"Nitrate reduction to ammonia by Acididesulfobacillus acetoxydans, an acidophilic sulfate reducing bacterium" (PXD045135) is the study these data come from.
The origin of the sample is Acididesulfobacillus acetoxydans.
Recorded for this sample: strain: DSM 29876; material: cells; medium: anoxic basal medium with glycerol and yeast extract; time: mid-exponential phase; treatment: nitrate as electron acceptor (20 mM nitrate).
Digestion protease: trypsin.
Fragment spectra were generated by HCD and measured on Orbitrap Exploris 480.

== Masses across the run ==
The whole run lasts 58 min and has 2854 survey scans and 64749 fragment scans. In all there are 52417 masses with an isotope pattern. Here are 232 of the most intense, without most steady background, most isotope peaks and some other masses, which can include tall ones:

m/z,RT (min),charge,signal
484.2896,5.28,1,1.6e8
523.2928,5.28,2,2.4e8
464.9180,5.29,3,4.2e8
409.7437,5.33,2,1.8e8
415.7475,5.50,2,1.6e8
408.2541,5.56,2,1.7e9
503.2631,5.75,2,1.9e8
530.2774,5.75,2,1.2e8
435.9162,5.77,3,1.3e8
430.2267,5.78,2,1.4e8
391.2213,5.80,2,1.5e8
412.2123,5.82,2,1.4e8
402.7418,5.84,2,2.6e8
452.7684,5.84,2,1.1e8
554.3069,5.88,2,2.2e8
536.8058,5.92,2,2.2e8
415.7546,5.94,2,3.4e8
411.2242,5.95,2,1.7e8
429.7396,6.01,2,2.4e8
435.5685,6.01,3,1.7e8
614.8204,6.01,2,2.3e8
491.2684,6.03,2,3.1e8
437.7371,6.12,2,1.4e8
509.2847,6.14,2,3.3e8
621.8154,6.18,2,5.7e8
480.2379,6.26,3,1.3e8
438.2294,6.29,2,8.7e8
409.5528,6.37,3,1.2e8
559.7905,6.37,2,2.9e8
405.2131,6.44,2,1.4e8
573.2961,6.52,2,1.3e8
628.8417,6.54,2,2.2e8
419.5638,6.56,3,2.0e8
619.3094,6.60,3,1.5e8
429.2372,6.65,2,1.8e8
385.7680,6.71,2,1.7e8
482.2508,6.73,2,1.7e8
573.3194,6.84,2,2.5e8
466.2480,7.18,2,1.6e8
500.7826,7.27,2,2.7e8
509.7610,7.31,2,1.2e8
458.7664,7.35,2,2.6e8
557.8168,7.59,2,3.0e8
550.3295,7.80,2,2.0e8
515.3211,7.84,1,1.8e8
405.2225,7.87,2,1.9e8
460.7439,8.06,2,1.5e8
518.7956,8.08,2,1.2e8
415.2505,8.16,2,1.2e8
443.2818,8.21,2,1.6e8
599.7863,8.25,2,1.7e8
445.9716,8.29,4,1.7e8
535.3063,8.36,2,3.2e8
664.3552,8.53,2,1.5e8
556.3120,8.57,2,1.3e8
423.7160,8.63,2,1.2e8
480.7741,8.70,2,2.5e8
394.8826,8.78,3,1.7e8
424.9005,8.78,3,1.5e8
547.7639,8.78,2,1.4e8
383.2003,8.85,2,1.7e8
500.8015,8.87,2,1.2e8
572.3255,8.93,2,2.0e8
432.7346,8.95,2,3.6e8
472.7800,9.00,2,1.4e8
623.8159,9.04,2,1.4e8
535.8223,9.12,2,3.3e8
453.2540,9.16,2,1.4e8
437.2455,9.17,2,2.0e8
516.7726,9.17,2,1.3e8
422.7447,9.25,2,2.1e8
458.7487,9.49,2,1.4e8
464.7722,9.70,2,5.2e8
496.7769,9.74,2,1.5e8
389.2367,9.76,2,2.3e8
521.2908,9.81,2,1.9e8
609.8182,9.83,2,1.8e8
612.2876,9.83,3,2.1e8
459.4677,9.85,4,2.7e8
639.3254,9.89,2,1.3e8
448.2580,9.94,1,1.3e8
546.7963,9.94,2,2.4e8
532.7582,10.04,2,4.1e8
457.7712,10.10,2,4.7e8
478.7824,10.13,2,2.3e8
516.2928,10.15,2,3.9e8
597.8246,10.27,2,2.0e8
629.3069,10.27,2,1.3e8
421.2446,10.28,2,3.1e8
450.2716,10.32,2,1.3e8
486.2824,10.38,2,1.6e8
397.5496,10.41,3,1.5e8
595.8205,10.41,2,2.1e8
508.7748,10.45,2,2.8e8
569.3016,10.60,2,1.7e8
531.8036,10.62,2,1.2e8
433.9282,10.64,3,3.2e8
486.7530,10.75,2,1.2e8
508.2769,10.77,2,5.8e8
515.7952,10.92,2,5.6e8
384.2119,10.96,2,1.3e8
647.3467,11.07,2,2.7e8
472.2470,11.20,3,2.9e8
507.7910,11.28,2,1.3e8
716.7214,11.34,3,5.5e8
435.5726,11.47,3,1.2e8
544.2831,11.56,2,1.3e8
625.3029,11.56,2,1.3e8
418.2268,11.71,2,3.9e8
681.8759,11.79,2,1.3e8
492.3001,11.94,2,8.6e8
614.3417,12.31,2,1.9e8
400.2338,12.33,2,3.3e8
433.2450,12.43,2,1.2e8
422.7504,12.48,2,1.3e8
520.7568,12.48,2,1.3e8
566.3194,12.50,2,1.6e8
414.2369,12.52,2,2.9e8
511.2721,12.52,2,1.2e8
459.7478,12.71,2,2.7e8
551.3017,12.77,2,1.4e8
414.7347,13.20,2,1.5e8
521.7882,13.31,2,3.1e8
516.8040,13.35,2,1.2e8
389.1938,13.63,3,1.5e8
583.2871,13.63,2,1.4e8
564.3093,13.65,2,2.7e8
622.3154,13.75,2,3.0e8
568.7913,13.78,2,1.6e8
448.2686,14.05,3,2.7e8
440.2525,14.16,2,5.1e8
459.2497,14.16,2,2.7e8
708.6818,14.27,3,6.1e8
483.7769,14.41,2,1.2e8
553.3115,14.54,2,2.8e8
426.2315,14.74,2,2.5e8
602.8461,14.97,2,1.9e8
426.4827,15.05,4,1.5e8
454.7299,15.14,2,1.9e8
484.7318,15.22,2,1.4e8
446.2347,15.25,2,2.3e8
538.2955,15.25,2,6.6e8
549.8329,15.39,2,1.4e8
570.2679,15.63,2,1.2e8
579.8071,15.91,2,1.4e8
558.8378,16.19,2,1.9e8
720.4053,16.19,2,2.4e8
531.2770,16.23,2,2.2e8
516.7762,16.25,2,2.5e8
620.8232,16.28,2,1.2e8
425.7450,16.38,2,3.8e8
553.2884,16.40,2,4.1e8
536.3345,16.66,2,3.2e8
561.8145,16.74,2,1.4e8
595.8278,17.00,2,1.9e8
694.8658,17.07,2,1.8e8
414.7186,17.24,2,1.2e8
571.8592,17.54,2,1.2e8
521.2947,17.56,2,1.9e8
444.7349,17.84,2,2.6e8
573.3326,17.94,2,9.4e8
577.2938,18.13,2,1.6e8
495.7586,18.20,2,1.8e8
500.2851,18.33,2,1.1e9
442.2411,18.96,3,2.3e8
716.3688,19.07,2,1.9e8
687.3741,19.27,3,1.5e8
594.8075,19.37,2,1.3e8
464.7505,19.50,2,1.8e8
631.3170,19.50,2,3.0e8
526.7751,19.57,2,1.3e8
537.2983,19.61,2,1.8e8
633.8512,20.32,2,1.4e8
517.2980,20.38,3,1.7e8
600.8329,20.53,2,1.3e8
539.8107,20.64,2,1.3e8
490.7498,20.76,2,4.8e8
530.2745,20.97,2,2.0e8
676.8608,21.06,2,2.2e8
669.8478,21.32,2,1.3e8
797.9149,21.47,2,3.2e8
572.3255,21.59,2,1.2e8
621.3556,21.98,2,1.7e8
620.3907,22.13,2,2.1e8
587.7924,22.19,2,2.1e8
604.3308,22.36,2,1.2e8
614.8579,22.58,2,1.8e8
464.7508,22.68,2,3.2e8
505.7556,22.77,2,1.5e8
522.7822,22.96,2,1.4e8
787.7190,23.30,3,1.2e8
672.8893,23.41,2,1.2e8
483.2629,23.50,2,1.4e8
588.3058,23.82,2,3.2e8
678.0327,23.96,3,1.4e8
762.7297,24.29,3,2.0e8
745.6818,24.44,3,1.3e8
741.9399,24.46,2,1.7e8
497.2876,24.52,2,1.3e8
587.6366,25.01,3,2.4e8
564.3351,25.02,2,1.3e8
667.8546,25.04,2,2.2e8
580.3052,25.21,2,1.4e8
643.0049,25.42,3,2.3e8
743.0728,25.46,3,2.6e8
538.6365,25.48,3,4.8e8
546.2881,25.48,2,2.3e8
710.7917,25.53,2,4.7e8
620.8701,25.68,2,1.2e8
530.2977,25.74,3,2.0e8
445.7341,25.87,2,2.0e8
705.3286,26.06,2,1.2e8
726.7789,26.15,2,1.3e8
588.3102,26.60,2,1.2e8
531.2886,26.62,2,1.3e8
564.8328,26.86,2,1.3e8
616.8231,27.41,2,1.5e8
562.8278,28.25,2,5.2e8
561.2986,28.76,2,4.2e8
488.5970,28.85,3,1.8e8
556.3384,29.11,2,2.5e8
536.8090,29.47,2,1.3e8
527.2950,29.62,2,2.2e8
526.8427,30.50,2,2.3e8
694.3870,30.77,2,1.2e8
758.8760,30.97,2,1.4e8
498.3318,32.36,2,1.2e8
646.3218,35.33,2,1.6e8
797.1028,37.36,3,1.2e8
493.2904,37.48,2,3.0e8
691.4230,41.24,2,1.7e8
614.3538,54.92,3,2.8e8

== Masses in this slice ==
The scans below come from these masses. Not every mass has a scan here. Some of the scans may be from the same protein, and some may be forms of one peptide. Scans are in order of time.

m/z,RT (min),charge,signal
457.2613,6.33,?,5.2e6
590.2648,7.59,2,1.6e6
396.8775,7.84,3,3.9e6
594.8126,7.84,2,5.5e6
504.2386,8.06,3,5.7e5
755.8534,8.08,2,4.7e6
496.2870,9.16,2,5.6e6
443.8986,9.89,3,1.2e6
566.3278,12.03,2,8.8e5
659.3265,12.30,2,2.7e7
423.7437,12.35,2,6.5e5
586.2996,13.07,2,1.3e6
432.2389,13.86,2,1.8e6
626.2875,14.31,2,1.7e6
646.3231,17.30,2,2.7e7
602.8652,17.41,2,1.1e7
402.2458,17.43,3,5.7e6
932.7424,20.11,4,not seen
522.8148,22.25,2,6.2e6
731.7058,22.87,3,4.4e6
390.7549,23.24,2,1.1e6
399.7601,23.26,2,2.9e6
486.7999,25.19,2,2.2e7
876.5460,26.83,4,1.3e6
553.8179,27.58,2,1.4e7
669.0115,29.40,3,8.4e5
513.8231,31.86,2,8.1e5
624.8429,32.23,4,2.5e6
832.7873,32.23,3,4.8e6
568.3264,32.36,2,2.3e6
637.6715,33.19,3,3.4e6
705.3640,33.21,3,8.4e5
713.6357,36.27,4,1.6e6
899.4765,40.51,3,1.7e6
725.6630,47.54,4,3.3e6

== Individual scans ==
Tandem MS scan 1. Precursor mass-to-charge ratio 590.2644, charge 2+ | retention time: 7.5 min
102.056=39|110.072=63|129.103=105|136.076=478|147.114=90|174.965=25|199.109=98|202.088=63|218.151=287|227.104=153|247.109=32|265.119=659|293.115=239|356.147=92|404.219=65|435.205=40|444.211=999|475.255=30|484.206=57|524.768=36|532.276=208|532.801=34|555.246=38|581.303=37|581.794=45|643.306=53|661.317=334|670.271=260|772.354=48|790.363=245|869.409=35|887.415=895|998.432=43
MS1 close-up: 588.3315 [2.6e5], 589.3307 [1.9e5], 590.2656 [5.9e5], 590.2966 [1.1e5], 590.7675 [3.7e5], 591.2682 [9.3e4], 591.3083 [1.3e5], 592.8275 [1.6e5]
First choice: YEPEEGAADAK
ID confidence: near certain
Protein: Uncharacterized protein (DEACI_0376, A0A8S0X0C4)
Peak labels:
444.211  y9++
887.415  y9+
265.119  a2+
136.076  immonium Y
661.317  y7+
218.151  y2+
790.363  y8+
293.115  b2+
532.276  y6+
227.104  internal EP
129.103  y1-H2O+
199.109  internal EP-CO
356.147  internal EPE
147.114  y1+
404.219  y4+
484.206  internal PEEGA
643.306  y7-H2O+
772.354  y8-H2O+
435.205  y9-H2O++
102.056  immonium E
555.246  internal PEEGAA
869.409  y9-H2O+
475.255  y5+

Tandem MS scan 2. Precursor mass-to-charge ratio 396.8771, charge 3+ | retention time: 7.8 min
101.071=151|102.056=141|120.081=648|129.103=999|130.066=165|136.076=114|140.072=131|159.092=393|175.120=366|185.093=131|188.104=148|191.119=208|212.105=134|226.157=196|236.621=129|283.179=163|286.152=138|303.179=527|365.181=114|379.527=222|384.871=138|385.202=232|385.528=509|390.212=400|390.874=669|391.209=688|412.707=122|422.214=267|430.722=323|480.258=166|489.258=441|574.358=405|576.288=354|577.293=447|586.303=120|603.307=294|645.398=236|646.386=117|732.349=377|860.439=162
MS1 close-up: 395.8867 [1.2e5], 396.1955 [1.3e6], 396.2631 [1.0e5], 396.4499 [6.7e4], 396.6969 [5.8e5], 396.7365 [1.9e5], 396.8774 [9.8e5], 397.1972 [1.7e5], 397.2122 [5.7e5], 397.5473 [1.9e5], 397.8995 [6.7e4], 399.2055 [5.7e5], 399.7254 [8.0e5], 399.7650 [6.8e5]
First choice: QTVKENWQR
ID confidence: near certain
Protein: Bifunctional protein GlmU (glmU, A0A8S0WVV4)
Peak labels:
391.209  precursor-H2O+++ M+1
390.874  precursor-H2O+++
303.179  y2+
489.258  y3+
159.092  immonium W
732.349  y5+
175.120  y1+
430.722  y6++
603.307  y4+
422.214  y6-NH3++
480.258  y7++
860.439  y6+
101.071  a1+
102.056  immonium E
286.152  y2-NH3+
212.105  b2-H2O+
236.621  y3-NH3++

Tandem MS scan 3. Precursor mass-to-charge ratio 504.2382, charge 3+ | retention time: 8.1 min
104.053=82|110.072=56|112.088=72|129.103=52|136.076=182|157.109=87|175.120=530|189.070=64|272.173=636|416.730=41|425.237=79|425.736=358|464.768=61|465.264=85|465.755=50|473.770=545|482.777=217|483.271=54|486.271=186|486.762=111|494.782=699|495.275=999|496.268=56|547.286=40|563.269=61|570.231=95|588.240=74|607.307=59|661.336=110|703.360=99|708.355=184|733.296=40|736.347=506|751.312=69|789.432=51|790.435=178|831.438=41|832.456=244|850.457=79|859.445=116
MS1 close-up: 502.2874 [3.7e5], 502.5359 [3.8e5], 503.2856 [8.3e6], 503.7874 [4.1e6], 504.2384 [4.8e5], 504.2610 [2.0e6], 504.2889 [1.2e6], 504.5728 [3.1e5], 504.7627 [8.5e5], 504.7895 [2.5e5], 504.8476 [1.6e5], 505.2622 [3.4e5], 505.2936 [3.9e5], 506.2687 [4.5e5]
First choice: HGEYTYVNSQGQK
ID confidence: very likely
Protein: Cytochrome c protein (DEACI_0674, A0A8S0Y1W4)
Peak labels:
136.076  immonium Y
661.336  y6+
570.231  b5-H2O+
588.240  b5+
751.312  b6+
110.072  immonium H
129.103  y1-H2O+
547.286  y5+
733.296  b6-H2O+

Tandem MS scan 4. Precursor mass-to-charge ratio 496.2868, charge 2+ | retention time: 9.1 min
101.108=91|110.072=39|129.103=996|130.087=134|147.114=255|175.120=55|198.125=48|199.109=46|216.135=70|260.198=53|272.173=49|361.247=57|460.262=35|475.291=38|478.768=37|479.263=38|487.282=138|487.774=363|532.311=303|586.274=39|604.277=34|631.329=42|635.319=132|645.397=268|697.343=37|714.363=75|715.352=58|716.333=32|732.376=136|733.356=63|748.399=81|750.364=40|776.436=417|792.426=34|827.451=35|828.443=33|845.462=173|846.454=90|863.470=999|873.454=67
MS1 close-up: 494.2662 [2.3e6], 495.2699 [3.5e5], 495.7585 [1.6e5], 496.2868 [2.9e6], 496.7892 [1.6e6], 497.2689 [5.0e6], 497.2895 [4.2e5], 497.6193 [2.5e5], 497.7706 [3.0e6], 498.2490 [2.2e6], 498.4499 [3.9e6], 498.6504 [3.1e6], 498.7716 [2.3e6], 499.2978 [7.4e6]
First choice: KSMIGNTLK
ID confidence: near certain
Protein: Dihydropteroate synthase (DEACI_0549, A0A8S0Y1S9)
Peak labels:
863.470  y8+
129.103  y1-H2O+
776.436  y7+
487.774  precursor-NH3++
532.311  y5+
645.397  y6+
147.114  y1+
845.462  b8+
487.282  precursor-H2O++
732.376  b7+
130.087  y1-NH3+
101.108  a1+
846.454  y8-NH3+
714.363  b7-H2O+
216.135  b2+
715.352  b7-NH3+
361.247  y3+
260.198  y2+
198.125  b2-H2O+
199.109  b2-NH3+
631.329  b6+
475.291  y4+
460.262  b4+
827.451  b8-H2O+
828.443  b8-NH3+

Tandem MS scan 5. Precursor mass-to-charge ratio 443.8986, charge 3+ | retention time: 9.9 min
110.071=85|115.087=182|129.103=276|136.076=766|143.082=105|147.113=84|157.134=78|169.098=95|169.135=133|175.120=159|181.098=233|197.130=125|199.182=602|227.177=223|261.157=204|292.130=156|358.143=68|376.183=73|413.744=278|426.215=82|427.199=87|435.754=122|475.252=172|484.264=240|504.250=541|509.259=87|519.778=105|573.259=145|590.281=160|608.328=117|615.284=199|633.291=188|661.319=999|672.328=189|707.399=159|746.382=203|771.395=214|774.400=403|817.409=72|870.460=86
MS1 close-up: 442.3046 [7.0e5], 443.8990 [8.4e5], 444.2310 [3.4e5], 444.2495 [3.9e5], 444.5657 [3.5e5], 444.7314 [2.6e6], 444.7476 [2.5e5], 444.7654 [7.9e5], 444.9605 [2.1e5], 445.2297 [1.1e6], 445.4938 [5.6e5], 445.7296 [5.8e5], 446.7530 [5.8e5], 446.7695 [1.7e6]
First choice: YQAPVVVM[Oxidation]HNR
ID confidence: near certain
Protein: Dihydropteroate synthase (DEACI_0549, A0A8S0Y1S9)
Peak labels:
136.076  immonium Y
484.264  y8++
771.395  y6+
672.328  y5+
175.120  y1+
707.399  y6-CH4SO+
292.130  b2+
573.259  y4+
608.328  y5-CH4SO+
519.778  y9++
509.259  y4-CH4SO+
870.460  y7+
110.071  immonium H

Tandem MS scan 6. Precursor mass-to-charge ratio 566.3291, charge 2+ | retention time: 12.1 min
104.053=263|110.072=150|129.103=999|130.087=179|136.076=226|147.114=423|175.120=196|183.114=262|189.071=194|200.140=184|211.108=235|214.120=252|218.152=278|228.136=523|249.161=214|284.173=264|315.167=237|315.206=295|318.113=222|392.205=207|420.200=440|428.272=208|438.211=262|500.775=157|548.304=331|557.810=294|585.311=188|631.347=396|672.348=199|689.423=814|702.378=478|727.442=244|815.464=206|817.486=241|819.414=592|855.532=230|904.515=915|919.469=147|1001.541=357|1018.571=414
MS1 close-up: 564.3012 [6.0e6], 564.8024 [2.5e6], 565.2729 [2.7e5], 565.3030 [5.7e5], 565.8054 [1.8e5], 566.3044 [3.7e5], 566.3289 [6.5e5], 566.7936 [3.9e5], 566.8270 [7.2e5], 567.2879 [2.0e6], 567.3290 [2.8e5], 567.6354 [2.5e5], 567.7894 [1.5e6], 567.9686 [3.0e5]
First choice: INSQGSTLLAK
ID confidence: near certain
Protein: Six-bladed beta-propeller, TolB-like (DEACI_0038, A0A8S0XA08)
Peak labels:
129.103  y1-H2O+
904.515  y9+
689.423  y7+
228.136  b2+
147.114  y1+
1001.541  y10-NH3+
557.810  precursor-NH3++
218.152  y2+
817.486  y8+
315.167  b3+
211.108  b2-NH3+
200.140  a2+
130.087  y1-NH3+
500.775  y10-H2O++
Probably co-isolated: MGELAGQEAVK/2 at m/z 566.79, with b2+ 189.071, b3+ 318.113, y6+ 631.347, y7+ 702.378, y8+ 815.464

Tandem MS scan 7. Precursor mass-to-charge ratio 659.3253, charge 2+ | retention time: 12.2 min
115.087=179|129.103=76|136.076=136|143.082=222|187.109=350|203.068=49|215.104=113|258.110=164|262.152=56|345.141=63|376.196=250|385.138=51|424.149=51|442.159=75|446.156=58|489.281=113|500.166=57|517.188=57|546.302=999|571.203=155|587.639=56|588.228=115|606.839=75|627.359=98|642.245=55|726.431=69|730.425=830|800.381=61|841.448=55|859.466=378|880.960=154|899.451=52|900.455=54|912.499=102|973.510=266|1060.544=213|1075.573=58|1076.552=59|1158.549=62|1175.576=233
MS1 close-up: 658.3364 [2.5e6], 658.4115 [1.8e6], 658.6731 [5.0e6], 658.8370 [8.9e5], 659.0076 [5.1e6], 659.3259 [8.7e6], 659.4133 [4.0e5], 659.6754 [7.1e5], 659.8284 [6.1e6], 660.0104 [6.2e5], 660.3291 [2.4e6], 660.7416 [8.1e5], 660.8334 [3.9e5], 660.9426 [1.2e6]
First choice: AADSNEALGINSR
ID confidence: near certain
Protein: Bifunctional protein GlmU (glmU, A0A8S0WVV4)
Peak labels:
546.302  y5+
730.425  y7+
859.466  y8+
973.510  y9+
376.196  y3+
1175.576  y11+
143.082  b2+
1060.544  y10+
115.087  a2+
258.110  b3+
571.203  b6-NH3+
588.228  b6+
489.281  y4+
442.159  b5-NH3+
345.141  b4+
1158.549  y11-NH3+
446.156  internal DSNE
262.152  y2+
642.245  b7-NH3+
203.068  internal DS
Probably co-isolated: DVAQEKEVYGEVSQHKK/3 at m/z 658.67, with b2+ 215.104, y5+ 627.359, y6+ 726.431, b7+ 800.381, b8+ 899.451, y8+ 912.499

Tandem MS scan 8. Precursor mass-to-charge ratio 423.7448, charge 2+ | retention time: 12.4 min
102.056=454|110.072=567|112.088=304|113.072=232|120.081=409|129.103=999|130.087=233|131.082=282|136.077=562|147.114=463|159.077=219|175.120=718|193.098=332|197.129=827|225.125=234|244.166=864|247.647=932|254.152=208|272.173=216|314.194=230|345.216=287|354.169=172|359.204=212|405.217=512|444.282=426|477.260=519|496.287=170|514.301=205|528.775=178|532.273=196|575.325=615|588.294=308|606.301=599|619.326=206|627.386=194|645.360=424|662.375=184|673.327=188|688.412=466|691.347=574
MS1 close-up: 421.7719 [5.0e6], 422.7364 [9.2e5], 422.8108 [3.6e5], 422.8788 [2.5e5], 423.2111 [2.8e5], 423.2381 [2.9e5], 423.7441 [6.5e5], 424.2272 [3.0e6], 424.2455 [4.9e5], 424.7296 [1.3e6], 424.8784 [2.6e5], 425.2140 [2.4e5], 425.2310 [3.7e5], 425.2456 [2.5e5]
First choice: GTLMVTPK
ID confidence: near certain
Protein: Germination protease (gpr, A0A8S0X6Q4)
Peak labels:
129.103  y1-H2O+
244.166  y2+
575.325  y5+
688.412  y6+
147.114  y1+
444.282  y4+
345.216  y3+
131.082  a2+
130.087  y1-NH3+
159.077  b2+
254.152  b3-H2O+

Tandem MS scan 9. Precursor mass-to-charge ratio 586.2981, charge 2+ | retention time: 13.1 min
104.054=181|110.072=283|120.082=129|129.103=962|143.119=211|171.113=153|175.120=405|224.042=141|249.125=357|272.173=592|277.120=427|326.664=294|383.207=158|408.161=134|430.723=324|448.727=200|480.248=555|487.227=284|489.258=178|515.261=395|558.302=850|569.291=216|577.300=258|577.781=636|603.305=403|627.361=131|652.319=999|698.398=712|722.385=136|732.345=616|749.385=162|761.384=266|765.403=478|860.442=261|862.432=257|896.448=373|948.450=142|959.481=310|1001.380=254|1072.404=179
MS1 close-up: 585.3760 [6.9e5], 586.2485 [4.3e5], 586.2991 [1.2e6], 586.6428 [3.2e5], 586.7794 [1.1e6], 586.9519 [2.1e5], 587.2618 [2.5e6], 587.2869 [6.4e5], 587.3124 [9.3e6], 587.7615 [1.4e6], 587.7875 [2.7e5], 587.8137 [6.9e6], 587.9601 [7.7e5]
Compared with scan 2, the neutral mass is about 17.03 Da lighter. The peaks in common include that scan's y1+, y3+, y4+, y5+, y6+ and y6++.
First choice: [Gln->pyro-Glu]-QTVKENWQR
ID confidence: near certain
Protein: Bifunctional protein GlmU (glmU, A0A8S0WVV4)
Peak labels:
577.781  precursor-NH3++
732.345  y5+
175.120  y1+
603.305  y4+
430.723  y6++
860.442  y6+
577.300  precursor-H2O++
569.291  b5+
489.258  y3+
Probably co-isolated: EFMIHNEPR/2 at m/z 586.78, with y2+ 272.173, b2+ 277.120, b3+ 408.161, y4+ 515.261, y5+ 652.319, y6+ 765.403, y7+ 896.448

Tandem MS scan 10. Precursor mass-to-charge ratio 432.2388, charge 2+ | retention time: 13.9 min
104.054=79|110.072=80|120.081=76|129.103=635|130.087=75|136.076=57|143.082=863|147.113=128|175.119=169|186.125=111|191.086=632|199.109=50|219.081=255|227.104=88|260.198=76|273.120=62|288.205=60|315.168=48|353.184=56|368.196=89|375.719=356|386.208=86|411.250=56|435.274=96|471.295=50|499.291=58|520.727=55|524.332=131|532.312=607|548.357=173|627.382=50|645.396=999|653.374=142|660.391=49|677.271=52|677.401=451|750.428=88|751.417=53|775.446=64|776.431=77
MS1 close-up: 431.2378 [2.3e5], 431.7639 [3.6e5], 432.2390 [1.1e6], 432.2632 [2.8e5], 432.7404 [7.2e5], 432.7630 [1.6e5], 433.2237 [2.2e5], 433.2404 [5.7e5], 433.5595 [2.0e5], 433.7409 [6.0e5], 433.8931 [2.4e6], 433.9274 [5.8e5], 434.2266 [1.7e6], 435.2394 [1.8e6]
Relative to scan 4, this peptide measures about 128.10 Da lighter. Shared peaks include scan 4's y1+, y2+, y5+, y6+ and y7+.
First choice: SMIGNTLK
ID confidence: near certain
Protein: Dihydropteroate synthase (DEACI_0549, A0A8S0Y1S9)
Peak labels:
645.396  y6+
129.103  y1-H2O+
191.086  a2+
532.312  y5+
219.081  b2+
147.113  y1+
386.208  internal IGNT
104.054  immonium M
776.431  y7+
260.198  y2+
130.087  y1-NH3+
273.120  internal GNT
627.382  y6-H2O+
Probably co-isolated: GKELFLR/2 at m/z 431.76, with y1+ 175.119, b2+ 186.125, y2+ 288.205, b3+ 315.168, y3+ 435.274, y4+ 548.357, y5+ 677.401

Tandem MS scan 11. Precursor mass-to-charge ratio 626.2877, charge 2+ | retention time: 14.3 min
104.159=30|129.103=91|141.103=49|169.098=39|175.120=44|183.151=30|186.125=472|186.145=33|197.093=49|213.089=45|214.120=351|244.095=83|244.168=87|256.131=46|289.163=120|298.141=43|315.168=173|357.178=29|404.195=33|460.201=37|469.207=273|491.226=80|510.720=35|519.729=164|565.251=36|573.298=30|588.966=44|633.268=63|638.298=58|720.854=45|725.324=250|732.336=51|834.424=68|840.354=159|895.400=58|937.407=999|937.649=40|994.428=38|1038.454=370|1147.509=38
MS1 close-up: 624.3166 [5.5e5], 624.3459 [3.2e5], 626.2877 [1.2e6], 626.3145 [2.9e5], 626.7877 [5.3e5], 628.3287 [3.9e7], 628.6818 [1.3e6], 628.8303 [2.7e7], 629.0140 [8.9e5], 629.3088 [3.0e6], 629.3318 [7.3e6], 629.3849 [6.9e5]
First choice: NVTPDSFSDGGR
ID confidence: near certain
Protein: Dihydropteroate synthase (DEACI_0549, A0A8S0Y1S9)
Peak labels:
937.407  y9+
186.125  a2+
1038.454  y10+
214.120  b2+
469.207  y9++
725.324  y7+
315.168  b3+
519.729  y10++
840.354  y8+
289.163  y3+
491.226  y5+
638.298  y6+
197.093  b2-NH3+
213.089  internal PD
175.120  y1+
298.141  b3-NH3+
460.201  y9-H2O++
510.720  y10-H2O++
404.195  y4+

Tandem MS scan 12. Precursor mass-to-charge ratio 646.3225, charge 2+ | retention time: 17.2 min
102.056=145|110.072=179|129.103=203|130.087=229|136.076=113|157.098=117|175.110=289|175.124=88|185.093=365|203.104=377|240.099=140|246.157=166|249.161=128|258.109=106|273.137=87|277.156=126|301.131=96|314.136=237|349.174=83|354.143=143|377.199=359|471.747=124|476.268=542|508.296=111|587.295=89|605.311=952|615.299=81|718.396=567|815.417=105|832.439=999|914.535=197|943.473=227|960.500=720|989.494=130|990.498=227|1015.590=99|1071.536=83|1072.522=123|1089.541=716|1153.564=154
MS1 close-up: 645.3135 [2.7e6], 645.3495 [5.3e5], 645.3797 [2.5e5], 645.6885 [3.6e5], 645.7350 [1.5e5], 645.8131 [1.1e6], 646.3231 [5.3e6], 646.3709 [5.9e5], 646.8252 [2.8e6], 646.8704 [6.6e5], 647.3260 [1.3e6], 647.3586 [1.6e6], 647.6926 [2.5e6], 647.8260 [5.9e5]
First choice: TTEQNLEVMAR
ID confidence: near certain
Protein: Dihydropteroate synthase (DEACI_0549, A0A8S0Y1S9)
Peak labels:
832.439  y7+
605.311  y5+
960.500  y8+
1089.541  y9+
718.396  y6+
476.268  y4+
203.104  b2+
185.093  b2-H2O+
377.199  y3+
175.110  a2+
314.136  b3-H2O+
943.473  y8-NH3+
246.157  y2+
102.056  immonium E
240.099  internal EQ-H2O
471.747  y8-H2O++
1072.522  y9-NH3+
258.109  internal EQ
815.417  y7-NH3+
587.295  y5-H2O+
1071.536  y9-H2O+

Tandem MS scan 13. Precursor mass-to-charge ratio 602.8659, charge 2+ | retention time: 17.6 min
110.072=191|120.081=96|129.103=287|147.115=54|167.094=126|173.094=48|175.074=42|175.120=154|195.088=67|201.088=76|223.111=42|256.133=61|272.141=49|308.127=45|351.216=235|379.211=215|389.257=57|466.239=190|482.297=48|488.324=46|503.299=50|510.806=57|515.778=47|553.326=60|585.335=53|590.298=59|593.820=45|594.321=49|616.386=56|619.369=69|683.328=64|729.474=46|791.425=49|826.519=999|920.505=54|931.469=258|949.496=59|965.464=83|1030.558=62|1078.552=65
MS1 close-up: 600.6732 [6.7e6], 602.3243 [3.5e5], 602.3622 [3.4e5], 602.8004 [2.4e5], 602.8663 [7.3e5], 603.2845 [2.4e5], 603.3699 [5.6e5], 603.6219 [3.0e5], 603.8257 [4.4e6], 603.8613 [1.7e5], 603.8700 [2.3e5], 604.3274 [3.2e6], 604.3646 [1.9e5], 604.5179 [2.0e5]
First choice: ALGHPILLGASR
ID confidence: near certain
Protein: Dihydropteroate synthase (DEACI_0549, A0A8S0Y1S9)
Peak labels:
826.519  y8+
351.216  a4+
379.211  b4+
110.072  immonium H
175.120  y1+
167.094  internal GH-CO
195.088  internal GH
510.806  y10++
616.386  y6+
503.299  y5+
482.297  y9++
729.474  y7+

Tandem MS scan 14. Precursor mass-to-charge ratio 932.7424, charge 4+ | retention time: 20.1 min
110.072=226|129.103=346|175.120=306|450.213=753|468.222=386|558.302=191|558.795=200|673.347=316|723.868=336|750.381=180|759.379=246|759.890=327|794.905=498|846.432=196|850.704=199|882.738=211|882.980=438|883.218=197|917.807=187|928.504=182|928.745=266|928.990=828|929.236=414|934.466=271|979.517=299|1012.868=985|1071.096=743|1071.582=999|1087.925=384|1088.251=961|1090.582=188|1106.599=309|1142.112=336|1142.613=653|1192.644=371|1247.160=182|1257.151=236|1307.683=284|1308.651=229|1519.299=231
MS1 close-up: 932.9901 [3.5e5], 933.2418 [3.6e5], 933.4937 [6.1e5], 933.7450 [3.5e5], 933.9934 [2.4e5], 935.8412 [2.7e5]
First choice: unassigned

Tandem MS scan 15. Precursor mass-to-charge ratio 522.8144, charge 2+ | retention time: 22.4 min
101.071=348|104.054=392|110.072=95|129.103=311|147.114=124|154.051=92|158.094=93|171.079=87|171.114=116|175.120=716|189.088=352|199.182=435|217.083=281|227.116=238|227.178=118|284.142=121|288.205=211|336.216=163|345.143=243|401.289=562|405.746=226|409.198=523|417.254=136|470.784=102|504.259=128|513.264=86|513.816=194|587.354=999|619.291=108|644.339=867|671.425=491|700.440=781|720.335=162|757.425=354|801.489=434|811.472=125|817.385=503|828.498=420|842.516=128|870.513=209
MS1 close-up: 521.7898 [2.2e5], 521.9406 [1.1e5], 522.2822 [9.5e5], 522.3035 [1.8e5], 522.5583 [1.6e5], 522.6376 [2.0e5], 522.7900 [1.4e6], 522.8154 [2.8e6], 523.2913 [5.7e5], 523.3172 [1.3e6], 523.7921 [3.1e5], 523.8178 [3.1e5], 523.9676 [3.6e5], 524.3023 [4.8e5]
First choice: SRTLADLIR
ID confidence: near certain
Protein: Bifunctional protein GlmU (glmU, A0A8S0WVV4)
Peak labels:
587.354  y5+
644.339  b6+
700.440  y6+
175.120  y1+
401.289  y3+
199.182  internal LI-CO
801.489  y7+
757.425  b7+
227.116  b2-NH3+
288.205  y2+
870.513  b8+
842.516  a8+
227.178  internal LI
470.784  y8-NH3++
158.094  y1-NH3+

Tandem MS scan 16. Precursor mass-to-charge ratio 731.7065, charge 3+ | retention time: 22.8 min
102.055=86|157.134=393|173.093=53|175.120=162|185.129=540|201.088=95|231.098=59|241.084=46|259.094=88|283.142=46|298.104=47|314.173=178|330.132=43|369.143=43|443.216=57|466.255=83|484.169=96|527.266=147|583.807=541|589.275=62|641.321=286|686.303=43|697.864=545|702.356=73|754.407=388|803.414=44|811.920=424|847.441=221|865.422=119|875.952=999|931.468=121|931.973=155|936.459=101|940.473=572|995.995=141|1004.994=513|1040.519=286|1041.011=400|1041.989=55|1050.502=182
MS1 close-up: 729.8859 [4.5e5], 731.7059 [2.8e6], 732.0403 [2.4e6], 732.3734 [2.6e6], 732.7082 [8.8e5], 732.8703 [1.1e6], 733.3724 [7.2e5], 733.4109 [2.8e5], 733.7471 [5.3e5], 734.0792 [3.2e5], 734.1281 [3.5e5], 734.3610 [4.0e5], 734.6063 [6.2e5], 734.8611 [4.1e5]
First choice: LAEEGADILDIGGESTRPGHR
ID confidence: near certain
Protein: Dihydropteroate synthase (DEACI_0549, A0A8S0Y1S9)
Peak labels:
875.952  y17++
940.473  y18++
697.864  y13++
583.807  y11++
185.129  b2+
1004.994  y19++
811.920  y15++
1041.011  y20++ M+1
157.134  a2+
754.407  y14++
1040.519  y20++
641.321  y12++
847.441  y16++
314.173  b3+
175.120  y1+
931.973  y18-H2O++ M+1
527.266  y10++
995.995  y19-H2O++
931.468  y18-H2O++
201.088  internal AE
259.094  internal EE
102.055  immonium E
466.255  y4+
231.098  internal EE-CO
443.216  b4+
173.093  internal AE-CO
241.084  internal EE-H2O
803.414  y15-NH3++
330.132  internal AEE
686.303  b7+
Probably co-isolated: AAASINAYLNGENR/2 at m/z 732.37, with y5+ 589.275, y6+ 702.356, y7+ 865.422, y8+ 936.459, y9+ 1050.502

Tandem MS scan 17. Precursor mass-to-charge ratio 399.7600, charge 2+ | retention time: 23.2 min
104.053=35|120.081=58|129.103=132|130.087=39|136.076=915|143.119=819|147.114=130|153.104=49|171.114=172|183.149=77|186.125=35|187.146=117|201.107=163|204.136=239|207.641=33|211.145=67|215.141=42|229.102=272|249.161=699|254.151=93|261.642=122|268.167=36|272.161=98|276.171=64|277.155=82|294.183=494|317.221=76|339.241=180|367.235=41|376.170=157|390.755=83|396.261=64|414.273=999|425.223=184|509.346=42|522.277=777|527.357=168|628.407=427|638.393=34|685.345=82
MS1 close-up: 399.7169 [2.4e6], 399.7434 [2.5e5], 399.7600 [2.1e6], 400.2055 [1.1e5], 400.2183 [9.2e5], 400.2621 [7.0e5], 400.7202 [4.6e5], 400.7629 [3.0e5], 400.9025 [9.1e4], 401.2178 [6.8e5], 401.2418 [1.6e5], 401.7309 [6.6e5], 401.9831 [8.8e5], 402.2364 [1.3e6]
First choice: GLTLPLGK
ID confidence: near certain
Protein: Dihydropteroate synthase (DEACI_0549, A0A8S0Y1S9)
Peak labels:
414.273  y4+
143.119  a2+
628.407  y6+
204.136  y2+
171.114  b2+
527.357  y5+
129.103  y1-H2O+
147.114  y1+
187.146  internal LT-CO
272.161  b3+
254.151  b3-H2O+
390.755  precursor-H2O++
183.149  internal LP-CO
317.221  y3+
211.145  internal LP
396.261  y4-H2O+
153.104  b2-H2O+
215.141  internal LT
367.235  b4-H2O+
130.087  y1-NH3+
268.167  internal PLG
186.125  y2-H2O+
207.641  y4++

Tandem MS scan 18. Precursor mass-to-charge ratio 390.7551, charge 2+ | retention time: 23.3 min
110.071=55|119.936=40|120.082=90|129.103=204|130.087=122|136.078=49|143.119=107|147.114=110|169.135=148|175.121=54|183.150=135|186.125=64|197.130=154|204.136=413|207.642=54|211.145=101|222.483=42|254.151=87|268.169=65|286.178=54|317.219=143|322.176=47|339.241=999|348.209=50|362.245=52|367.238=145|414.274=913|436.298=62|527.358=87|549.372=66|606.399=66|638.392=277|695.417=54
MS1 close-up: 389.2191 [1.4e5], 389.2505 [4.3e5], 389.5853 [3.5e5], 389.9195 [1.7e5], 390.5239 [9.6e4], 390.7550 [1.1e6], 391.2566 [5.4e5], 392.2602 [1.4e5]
Against scan 17, this peptide measures about 18.01 Da lighter. Recurring here: scan 17's y1+, y2+, y3+, y4+, y4++ and y5+. Shifted by that mass: scan 17's b3+ to 254.151.
First choice: GLT[Dehydrated]LPLGK
ID confidence: very likely
Protein: Dihydropteroate synthase (DEACI_0549, A0A8S0Y1S9)
Peak labels:
339.241  a4+
414.274  y4+
204.136  y2+
129.103  y1-H2O+
197.130  internal LT[Dehydrated]
169.135  internal LT[Dehydrated]-CO
367.238  b4+
317.219  y3+
183.150  internal LP-CO
130.087  y1-NH3+
147.114  y1+
143.119  a2+
211.145  internal LP
527.358  y5+
254.151  b3+
268.169  internal PLG
186.125  y2-H2O+
207.642  y4++
362.245  y7++

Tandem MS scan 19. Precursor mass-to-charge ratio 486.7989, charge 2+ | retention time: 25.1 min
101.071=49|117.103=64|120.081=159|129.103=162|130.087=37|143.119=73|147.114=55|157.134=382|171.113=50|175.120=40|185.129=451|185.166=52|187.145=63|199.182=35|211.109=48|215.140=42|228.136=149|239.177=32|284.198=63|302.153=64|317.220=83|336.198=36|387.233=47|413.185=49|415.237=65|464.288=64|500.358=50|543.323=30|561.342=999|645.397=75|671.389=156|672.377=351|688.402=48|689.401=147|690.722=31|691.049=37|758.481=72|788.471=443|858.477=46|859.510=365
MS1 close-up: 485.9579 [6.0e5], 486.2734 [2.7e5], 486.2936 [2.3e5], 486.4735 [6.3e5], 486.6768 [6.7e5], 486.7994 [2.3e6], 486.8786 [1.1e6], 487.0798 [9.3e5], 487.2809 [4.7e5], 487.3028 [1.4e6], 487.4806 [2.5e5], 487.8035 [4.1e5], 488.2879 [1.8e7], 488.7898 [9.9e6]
First choice: LAVQPFGLK
ID confidence: near certain
Protein: Dihydropteroate synthase (DEACI_0549, A0A8S0Y1S9)
Peak labels:
561.342  y5+
185.129  b2+
788.471  y7+
157.134  a2+
859.510  y8+
672.377  y6-NH3+
129.103  y1-H2O+
120.081  immonium F
228.136  internal VQ
689.401  y6+
317.220  y3+
143.119  internal AV-CO
415.237  internal PFGL
302.153  internal PFG
464.288  y4+
284.198  b3+
147.114  y1+
171.113  internal AV
101.071  immonium Q
130.087  y1-NH3+

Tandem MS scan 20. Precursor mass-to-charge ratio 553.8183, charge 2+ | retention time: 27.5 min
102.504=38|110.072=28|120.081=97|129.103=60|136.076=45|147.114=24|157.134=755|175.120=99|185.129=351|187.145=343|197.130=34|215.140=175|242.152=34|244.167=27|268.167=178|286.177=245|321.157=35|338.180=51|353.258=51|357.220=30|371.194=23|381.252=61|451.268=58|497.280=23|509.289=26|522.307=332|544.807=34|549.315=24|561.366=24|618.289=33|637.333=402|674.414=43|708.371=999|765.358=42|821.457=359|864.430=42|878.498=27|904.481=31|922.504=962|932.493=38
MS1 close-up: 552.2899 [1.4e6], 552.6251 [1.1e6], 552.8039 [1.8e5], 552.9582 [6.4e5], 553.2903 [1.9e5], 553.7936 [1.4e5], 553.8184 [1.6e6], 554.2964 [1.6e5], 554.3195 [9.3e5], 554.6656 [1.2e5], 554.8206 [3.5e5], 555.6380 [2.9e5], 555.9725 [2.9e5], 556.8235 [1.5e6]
First choice: AITLADAIYR
ID confidence: near certain
Protein: Dihydropteroate synthase (DEACI_0549, A0A8S0Y1S9)
Peak labels:
708.371  y6+
922.504  y8+
157.134  a2+
637.333  y5+
821.457  y7+
185.129  b2+
187.145  internal IT-CO
522.307  y4+
286.177  b3+
268.167  b3-H2O+
215.140  internal IT
175.120  y1+
381.252  b4-H2O+
451.268  y3+
338.180  y2+
136.076  immonium Y
321.157  y2-NH3+
197.130  internal IT-H2O
544.807  precursor-H2O++
509.289  y9-H2O++
371.194  internal LADA

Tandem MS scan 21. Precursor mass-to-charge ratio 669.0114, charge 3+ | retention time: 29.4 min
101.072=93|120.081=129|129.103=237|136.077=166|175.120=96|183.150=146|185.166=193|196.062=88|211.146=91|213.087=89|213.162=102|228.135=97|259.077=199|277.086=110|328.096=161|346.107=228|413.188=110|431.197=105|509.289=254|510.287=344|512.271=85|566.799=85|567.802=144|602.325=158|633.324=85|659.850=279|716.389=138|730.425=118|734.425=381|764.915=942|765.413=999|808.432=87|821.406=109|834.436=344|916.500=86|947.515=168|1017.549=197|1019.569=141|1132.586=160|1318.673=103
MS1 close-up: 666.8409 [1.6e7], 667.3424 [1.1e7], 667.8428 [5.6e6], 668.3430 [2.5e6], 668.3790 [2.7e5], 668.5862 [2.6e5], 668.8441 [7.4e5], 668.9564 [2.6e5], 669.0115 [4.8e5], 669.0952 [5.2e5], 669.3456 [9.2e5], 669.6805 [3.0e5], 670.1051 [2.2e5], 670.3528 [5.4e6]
First choice: EM[Oxidation]SIPLSVDTWKAEVAGR
ID confidence: near certain
Protein: Dihydropteroate synthase (DEACI_0549, A0A8S0Y1S9)
Peak labels:
765.413  y14++ M+1
764.915  y14++
659.850  y12++
509.289  y9++
346.107  b3-H2O+
259.077  b2-H2O+
1017.549  y9+
1132.586  y10+
602.325  y6+
716.389  y13++
730.425  y7+
277.086  b2+
1318.673  y12+
228.135  internal VAG
175.120  y1+
213.087  b2-CH4SO+
916.500  y8+
566.799  y10++
512.271  internal PLSVD

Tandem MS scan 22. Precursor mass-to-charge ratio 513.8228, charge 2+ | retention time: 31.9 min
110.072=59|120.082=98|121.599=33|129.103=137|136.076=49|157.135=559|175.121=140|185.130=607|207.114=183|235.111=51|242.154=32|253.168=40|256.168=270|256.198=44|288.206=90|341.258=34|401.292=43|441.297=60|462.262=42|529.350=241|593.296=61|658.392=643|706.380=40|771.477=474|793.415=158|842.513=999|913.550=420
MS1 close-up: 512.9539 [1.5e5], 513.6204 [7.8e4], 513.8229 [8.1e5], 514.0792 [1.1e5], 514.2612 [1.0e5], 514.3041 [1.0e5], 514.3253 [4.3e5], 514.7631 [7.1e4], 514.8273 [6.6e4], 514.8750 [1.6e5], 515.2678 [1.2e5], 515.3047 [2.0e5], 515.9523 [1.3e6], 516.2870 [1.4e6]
First choice: LAALEQLLR
ID confidence: near certain
Protein: Epoxyqueuosine reductase QueG (DEACI_1964, A0A8S0WPZ7)
Peak labels:
842.513  y7+
658.392  y5+
185.130  b2+
157.135  a2+
771.477  y6+
913.550  y8+
256.168  b3+
529.350  y4+
175.121  y1+
288.206  y2+
401.292  y3+

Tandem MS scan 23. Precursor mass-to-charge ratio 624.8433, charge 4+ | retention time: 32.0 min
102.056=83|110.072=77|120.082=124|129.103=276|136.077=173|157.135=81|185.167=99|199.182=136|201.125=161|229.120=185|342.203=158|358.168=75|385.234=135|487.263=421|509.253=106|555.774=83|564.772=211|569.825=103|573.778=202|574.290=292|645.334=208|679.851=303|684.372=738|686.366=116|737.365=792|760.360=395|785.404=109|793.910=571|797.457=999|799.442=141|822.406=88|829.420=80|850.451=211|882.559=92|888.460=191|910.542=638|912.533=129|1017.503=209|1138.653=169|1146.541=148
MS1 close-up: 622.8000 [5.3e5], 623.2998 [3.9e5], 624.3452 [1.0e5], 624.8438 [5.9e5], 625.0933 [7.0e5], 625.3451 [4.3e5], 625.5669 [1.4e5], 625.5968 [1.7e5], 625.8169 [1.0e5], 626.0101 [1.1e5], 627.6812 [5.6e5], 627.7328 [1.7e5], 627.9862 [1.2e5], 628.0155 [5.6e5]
First choice: IIRDGEILLDIVEEKDASPSQR
ID confidence: near certain
Protein: Bifunctional protein GlmU (glmU, A0A8S0WVV4)
Peak labels:
797.457  b7+
737.365  y13++
684.372  b6+
910.542  b8+
793.910  y14++
487.263  y4+
760.360  y7+
679.851  y12++
574.290  y5+
850.451  y15++
564.772  y10-H2O++
1017.503  y9+
645.334  y6+
573.778  y10++
888.460  y8+
229.120  internal LD
1138.653  b10+
201.125  internal LD-CO
342.203  internal LLD
1146.541  y10+
199.182  a2+
785.404  y14-NH3++
509.253  y9++
569.825  b10++
102.056  immonium E

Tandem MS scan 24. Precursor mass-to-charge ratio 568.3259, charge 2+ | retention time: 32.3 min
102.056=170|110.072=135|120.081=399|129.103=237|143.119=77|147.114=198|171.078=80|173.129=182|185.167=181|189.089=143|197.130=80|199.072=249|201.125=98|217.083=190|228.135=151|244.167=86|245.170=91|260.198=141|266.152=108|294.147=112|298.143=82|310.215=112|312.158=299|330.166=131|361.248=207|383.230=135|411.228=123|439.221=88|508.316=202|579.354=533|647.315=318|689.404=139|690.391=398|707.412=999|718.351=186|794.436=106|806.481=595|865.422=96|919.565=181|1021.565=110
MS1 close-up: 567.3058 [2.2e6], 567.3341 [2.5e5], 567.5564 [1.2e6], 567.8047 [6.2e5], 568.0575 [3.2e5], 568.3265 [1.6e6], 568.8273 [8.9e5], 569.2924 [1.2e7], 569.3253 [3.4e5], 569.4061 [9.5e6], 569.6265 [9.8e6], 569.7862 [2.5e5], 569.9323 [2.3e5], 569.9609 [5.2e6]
First choice: ESLVQAFTLK
ID confidence: near certain
Protein: Uncharacterized protein (DEACI_0376, A0A8S0X0C4)
Peak labels:
707.412  y6+
806.481  y7+
579.354  y5+
120.081  immonium F
690.391  y6-NH3+
312.158  b3-H2O+
199.072  b2-H2O+
129.103  y1-H2O+
361.248  y3+
508.316  y4+
147.114  y1+
217.083  b2+
173.129  internal SL-CO
919.565  y8+
102.056  a1+
228.135  internal VQ
189.089  a2+
260.198  y2+
689.404  y6-H2O+
330.166  b3+
411.228  b4-H2O+
201.125  internal SL

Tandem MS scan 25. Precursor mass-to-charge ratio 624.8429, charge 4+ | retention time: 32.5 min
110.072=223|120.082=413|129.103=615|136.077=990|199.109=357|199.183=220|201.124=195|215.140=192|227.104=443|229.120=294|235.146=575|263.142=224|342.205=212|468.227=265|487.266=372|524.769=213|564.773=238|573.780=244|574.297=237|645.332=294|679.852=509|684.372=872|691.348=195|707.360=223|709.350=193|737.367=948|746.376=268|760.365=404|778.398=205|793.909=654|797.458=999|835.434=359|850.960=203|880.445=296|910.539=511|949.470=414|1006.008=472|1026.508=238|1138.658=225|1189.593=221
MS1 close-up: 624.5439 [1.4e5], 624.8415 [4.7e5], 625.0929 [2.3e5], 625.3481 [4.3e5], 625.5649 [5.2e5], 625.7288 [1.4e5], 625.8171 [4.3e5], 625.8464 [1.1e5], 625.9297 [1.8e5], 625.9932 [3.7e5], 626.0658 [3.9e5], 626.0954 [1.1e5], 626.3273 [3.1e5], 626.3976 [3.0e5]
Same precursor as scan 23. The peaks in common include scan 23's y4+, y5+, y6+, y7+, y10++, y12++, y13++ and y14++.
First choice: IIRDGEILLDIVEEKDASPSQR
ID confidence: very likely
Protein: Bifunctional protein GlmU (glmU, A0A8S0WVV4)
Peak labels:
797.458  b7+
737.367  y13++
684.372  b6+
793.909  y14++
910.539  b8+
679.852  y12++
760.365  y7+
487.266  y4+
229.120  internal LD
645.332  y6+
573.780  y10++
564.773  y10-H2O++
574.297  y5+
1138.658  b10+
199.183  a2+
342.205  internal LLD
201.124  internal LD-CO

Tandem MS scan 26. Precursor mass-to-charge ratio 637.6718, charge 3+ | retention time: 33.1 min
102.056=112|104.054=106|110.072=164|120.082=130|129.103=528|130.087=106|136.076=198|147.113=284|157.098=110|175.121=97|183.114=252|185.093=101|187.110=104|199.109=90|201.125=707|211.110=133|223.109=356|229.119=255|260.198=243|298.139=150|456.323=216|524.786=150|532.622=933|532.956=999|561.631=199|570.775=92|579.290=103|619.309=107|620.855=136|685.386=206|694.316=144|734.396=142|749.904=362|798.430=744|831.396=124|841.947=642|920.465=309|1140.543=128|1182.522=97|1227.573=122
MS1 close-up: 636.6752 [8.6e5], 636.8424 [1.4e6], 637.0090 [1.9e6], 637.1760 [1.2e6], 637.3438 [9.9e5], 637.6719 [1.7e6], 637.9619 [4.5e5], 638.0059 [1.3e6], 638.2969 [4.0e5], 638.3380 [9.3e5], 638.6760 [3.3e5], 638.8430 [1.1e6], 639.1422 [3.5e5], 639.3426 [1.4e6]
First choice: EVSPEEEWARLEPVLK
ID confidence: near certain
Protein: Dihydropteroate synthase (DEACI_0549, A0A8S0Y1S9)
Peak labels:
532.956  y13+++ M+1
532.622  y13+++
798.430  y13++
201.125  a2+
841.947  y14++
129.103  y1-H2O+
749.904  y12++
147.113  y1+
229.119  b2+
260.198  y2+
456.323  y4+
685.386  y11++
561.631  y14+++
298.139  b3-H2O+
620.855  y10++
211.110  b2-H2O+
102.056  a1+
157.098  internal SP-CO
130.087  y1-NH3+
187.110  internal VS
185.093  internal SP

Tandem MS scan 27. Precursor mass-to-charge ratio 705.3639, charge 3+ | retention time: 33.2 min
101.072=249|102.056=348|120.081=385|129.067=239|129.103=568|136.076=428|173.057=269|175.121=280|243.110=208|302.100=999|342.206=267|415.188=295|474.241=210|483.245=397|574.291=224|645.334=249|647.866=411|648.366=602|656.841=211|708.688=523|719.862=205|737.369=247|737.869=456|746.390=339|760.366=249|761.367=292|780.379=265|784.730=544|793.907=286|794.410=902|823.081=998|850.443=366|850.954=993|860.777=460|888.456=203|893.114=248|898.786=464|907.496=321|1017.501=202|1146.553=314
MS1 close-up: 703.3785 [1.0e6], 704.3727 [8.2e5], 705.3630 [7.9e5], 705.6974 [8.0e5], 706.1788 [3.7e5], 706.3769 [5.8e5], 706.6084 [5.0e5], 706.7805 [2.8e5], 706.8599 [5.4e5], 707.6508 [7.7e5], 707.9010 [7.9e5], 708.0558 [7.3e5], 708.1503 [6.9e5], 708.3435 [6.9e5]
Relative to scan 25, this peptide measures about 382.27 Da lighter. The peaks in common include scan 25's y5+, y6+, y7+, y13++ and y14++. Shifted by that mass: scan 25's b6+ to 302.100 (b3+ here), b7+ to 415.188 (b4+ here).
First choice: DGEILLDIVEEKDASPSQR
ID confidence: near certain
Protein: Bifunctional protein GlmU (glmU, A0A8S0WVV4)
Peak labels:
302.100  b3+
850.443  y15++
102.056  immonium E
1146.553  y10+
415.188  b4+
793.907  y14++
175.121  y1+
173.057  b2+
342.206  internal LLD
101.072  immonium Q
760.366  y7+
645.334  y6+
737.369  y13++
574.291  y5+
888.456  y8+
1017.501  y9+

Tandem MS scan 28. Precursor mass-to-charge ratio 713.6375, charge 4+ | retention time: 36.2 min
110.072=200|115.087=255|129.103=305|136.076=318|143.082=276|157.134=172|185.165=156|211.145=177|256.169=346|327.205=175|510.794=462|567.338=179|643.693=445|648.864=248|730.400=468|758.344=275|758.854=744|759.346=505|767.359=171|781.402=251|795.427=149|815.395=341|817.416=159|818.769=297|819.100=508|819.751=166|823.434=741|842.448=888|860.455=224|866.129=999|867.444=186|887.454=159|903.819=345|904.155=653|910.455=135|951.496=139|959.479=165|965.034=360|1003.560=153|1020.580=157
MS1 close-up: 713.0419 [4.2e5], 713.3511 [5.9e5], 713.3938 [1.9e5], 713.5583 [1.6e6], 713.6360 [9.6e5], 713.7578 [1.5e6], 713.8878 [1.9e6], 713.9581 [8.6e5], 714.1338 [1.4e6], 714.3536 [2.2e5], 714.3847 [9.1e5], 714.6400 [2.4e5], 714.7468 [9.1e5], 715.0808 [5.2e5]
First choice: AALAALRPENAQGEYYLPGVFAAFRR
ID confidence: very likely
Protein: Bifunctional protein GlmU (glmU, A0A8S0WVV4)
Peak labels:
866.129  y23+++
842.448  y22+++
823.434  y14++
904.155  y24+++ M+1
819.100  y21+++ M+1
730.400  y12++
510.794  y9++
256.169  b3+
903.819  y24+++
136.076  immonium Y
818.769  y21+++
143.082  b2+
115.087  a2+
648.864  y11++
567.338  y10++
211.145  internal LP
327.205  b4+
887.454  y15++
1020.580  y9+
1003.560  y9-NH3+

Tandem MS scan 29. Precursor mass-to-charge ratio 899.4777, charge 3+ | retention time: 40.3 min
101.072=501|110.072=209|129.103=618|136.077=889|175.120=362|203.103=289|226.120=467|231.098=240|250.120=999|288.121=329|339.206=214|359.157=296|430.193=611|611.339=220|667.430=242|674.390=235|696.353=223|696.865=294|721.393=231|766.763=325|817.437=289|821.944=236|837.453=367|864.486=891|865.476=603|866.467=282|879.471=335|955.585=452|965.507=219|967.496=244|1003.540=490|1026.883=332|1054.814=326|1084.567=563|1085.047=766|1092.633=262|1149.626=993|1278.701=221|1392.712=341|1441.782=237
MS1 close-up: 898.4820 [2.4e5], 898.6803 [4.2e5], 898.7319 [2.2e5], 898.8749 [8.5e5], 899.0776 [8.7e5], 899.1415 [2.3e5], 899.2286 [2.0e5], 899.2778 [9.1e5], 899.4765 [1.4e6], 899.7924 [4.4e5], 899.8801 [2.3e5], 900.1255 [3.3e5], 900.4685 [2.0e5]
First choice: AALAALRPENAQGEYYLPGVFAAFR picked at isotope +1
ID confidence: toss-up
Protein: Bifunctional protein GlmU (glmU, A0A8S0WVV4), if the peptide is right
Peak labels:
864.486  y8+
136.077  immonium Y
101.072  immonium Q
175.120  y1+
1392.712  b14+
696.865  b14++
667.430  b7+
611.339  y5+

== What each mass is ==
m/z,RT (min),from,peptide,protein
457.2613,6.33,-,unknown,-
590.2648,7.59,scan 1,YEPEEGAADAK,Uncharacterized protein (A0A8S0X0C4)
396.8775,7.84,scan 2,QTVKENWQR,glmU
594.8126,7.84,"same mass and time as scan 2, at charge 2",QTVKENWQR,glmU
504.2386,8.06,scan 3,HGEYTYVNSQGQK,Cytochrome c protein (A0A8S0Y1W4)
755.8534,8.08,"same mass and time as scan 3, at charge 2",HGEYTYVNSQGQK,Cytochrome c protein (A0A8S0Y1W4)
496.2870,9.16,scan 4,KSMIGNTLK,Dihydropteroate synthase (A0A8S0Y1S9)
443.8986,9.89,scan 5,YQAPVVVM[Oxidation]HNR,Dihydropteroate synthase (A0A8S0Y1S9)
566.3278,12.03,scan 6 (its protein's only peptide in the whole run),INSQGSTLLAK,"Six-bladed beta-propeller, TolB-like (A0A8S0XA08) (rests on one peptide)"
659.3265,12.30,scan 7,AADSNEALGINSR,glmU
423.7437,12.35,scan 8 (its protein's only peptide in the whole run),GTLMVTPK,gpr (rests on one peptide)
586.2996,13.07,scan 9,[Gln->pyro-Glu]-QTVKENWQR,glmU
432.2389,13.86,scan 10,SMIGNTLK,Dihydropteroate synthase (A0A8S0Y1S9)
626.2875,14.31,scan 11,NVTPDSFSDGGR,Dihydropteroate synthase (A0A8S0Y1S9)
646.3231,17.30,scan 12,TTEQNLEVMAR,Dihydropteroate synthase (A0A8S0Y1S9)
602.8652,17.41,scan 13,ALGHPILLGASR,Dihydropteroate synthase (A0A8S0Y1S9)
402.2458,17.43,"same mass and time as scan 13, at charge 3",ALGHPILLGASR,Dihydropteroate synthase (A0A8S0Y1S9)
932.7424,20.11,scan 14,unknown,-
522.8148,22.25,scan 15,SRTLADLIR,glmU
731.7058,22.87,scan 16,LAEEGADILDIGGESTRPGHR,Dihydropteroate synthase (A0A8S0Y1S9)
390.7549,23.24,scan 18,GLT[Dehydrated]LPLGK,Dihydropteroate synthase (A0A8S0Y1S9)
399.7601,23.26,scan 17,GLTLPLGK,Dihydropteroate synthase (A0A8S0Y1S9)
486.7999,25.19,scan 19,LAVQPFGLK,Dihydropteroate synthase (A0A8S0Y1S9)
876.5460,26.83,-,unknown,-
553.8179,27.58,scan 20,AITLADAIYR,Dihydropteroate synthase (A0A8S0Y1S9)
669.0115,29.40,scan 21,EM[Oxidation]SIPLSVDTWKAEVAGR,Dihydropteroate synthase (A0A8S0Y1S9)
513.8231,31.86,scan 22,LAALEQLLR,Epoxyqueuosine reductase QueG (A0A8S0WPZ7)
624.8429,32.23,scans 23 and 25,IIRDGEILLDIVEEKDASPSQR,glmU
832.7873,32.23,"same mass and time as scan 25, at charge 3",IIRDGEILLDIVEEKDASPSQR,glmU
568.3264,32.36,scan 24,ESLVQAFTLK,Uncharacterized protein (A0A8S0X0C4)
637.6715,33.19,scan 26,EVSPEEEWARLEPVLK,Dihydropteroate synthase (A0A8S0Y1S9)
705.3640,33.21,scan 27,DGEILLDIVEEKDASPSQR,glmU
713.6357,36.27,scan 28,AALAALRPENAQGEYYLPGVFAAFRR,glmU
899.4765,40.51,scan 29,AALAALRPENAQGEYYLPGVFAAFR picked at isotope +1 (uncertain),"glmU, if the peptide is right"
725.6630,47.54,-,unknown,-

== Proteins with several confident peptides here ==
- Scans 1 and 24: 2 peptides of Uncharacterized protein (DEACI_0376, A0A8S0X0C4). These scans cover residues 100-109 and 145-155 of its 207 residues.
- Scans 2, 7, 9, 15, 23, 25, 27 and 28: 6 peptides of Bifunctional protein GlmU (glmU, A0A8S0WVV4). These scans cover residues 108-116, 141-162, 181-206, 216-228 and 441-449 of its 453 residues. Scan 29 may belong here too.
- Scans 4, 5, 10, 11, 12, 13, 16, 17, 18, 19, 20, 21 and 26: 12 peptides of Dihydropteroate synthase (DEACI_0549, A0A8S0Y1S9). These scans cover residues 99-107, 132-139, 148-159, 173-209, 214-231, 259-269, 313-323, 329-349 and 385-394 of its 404 residues.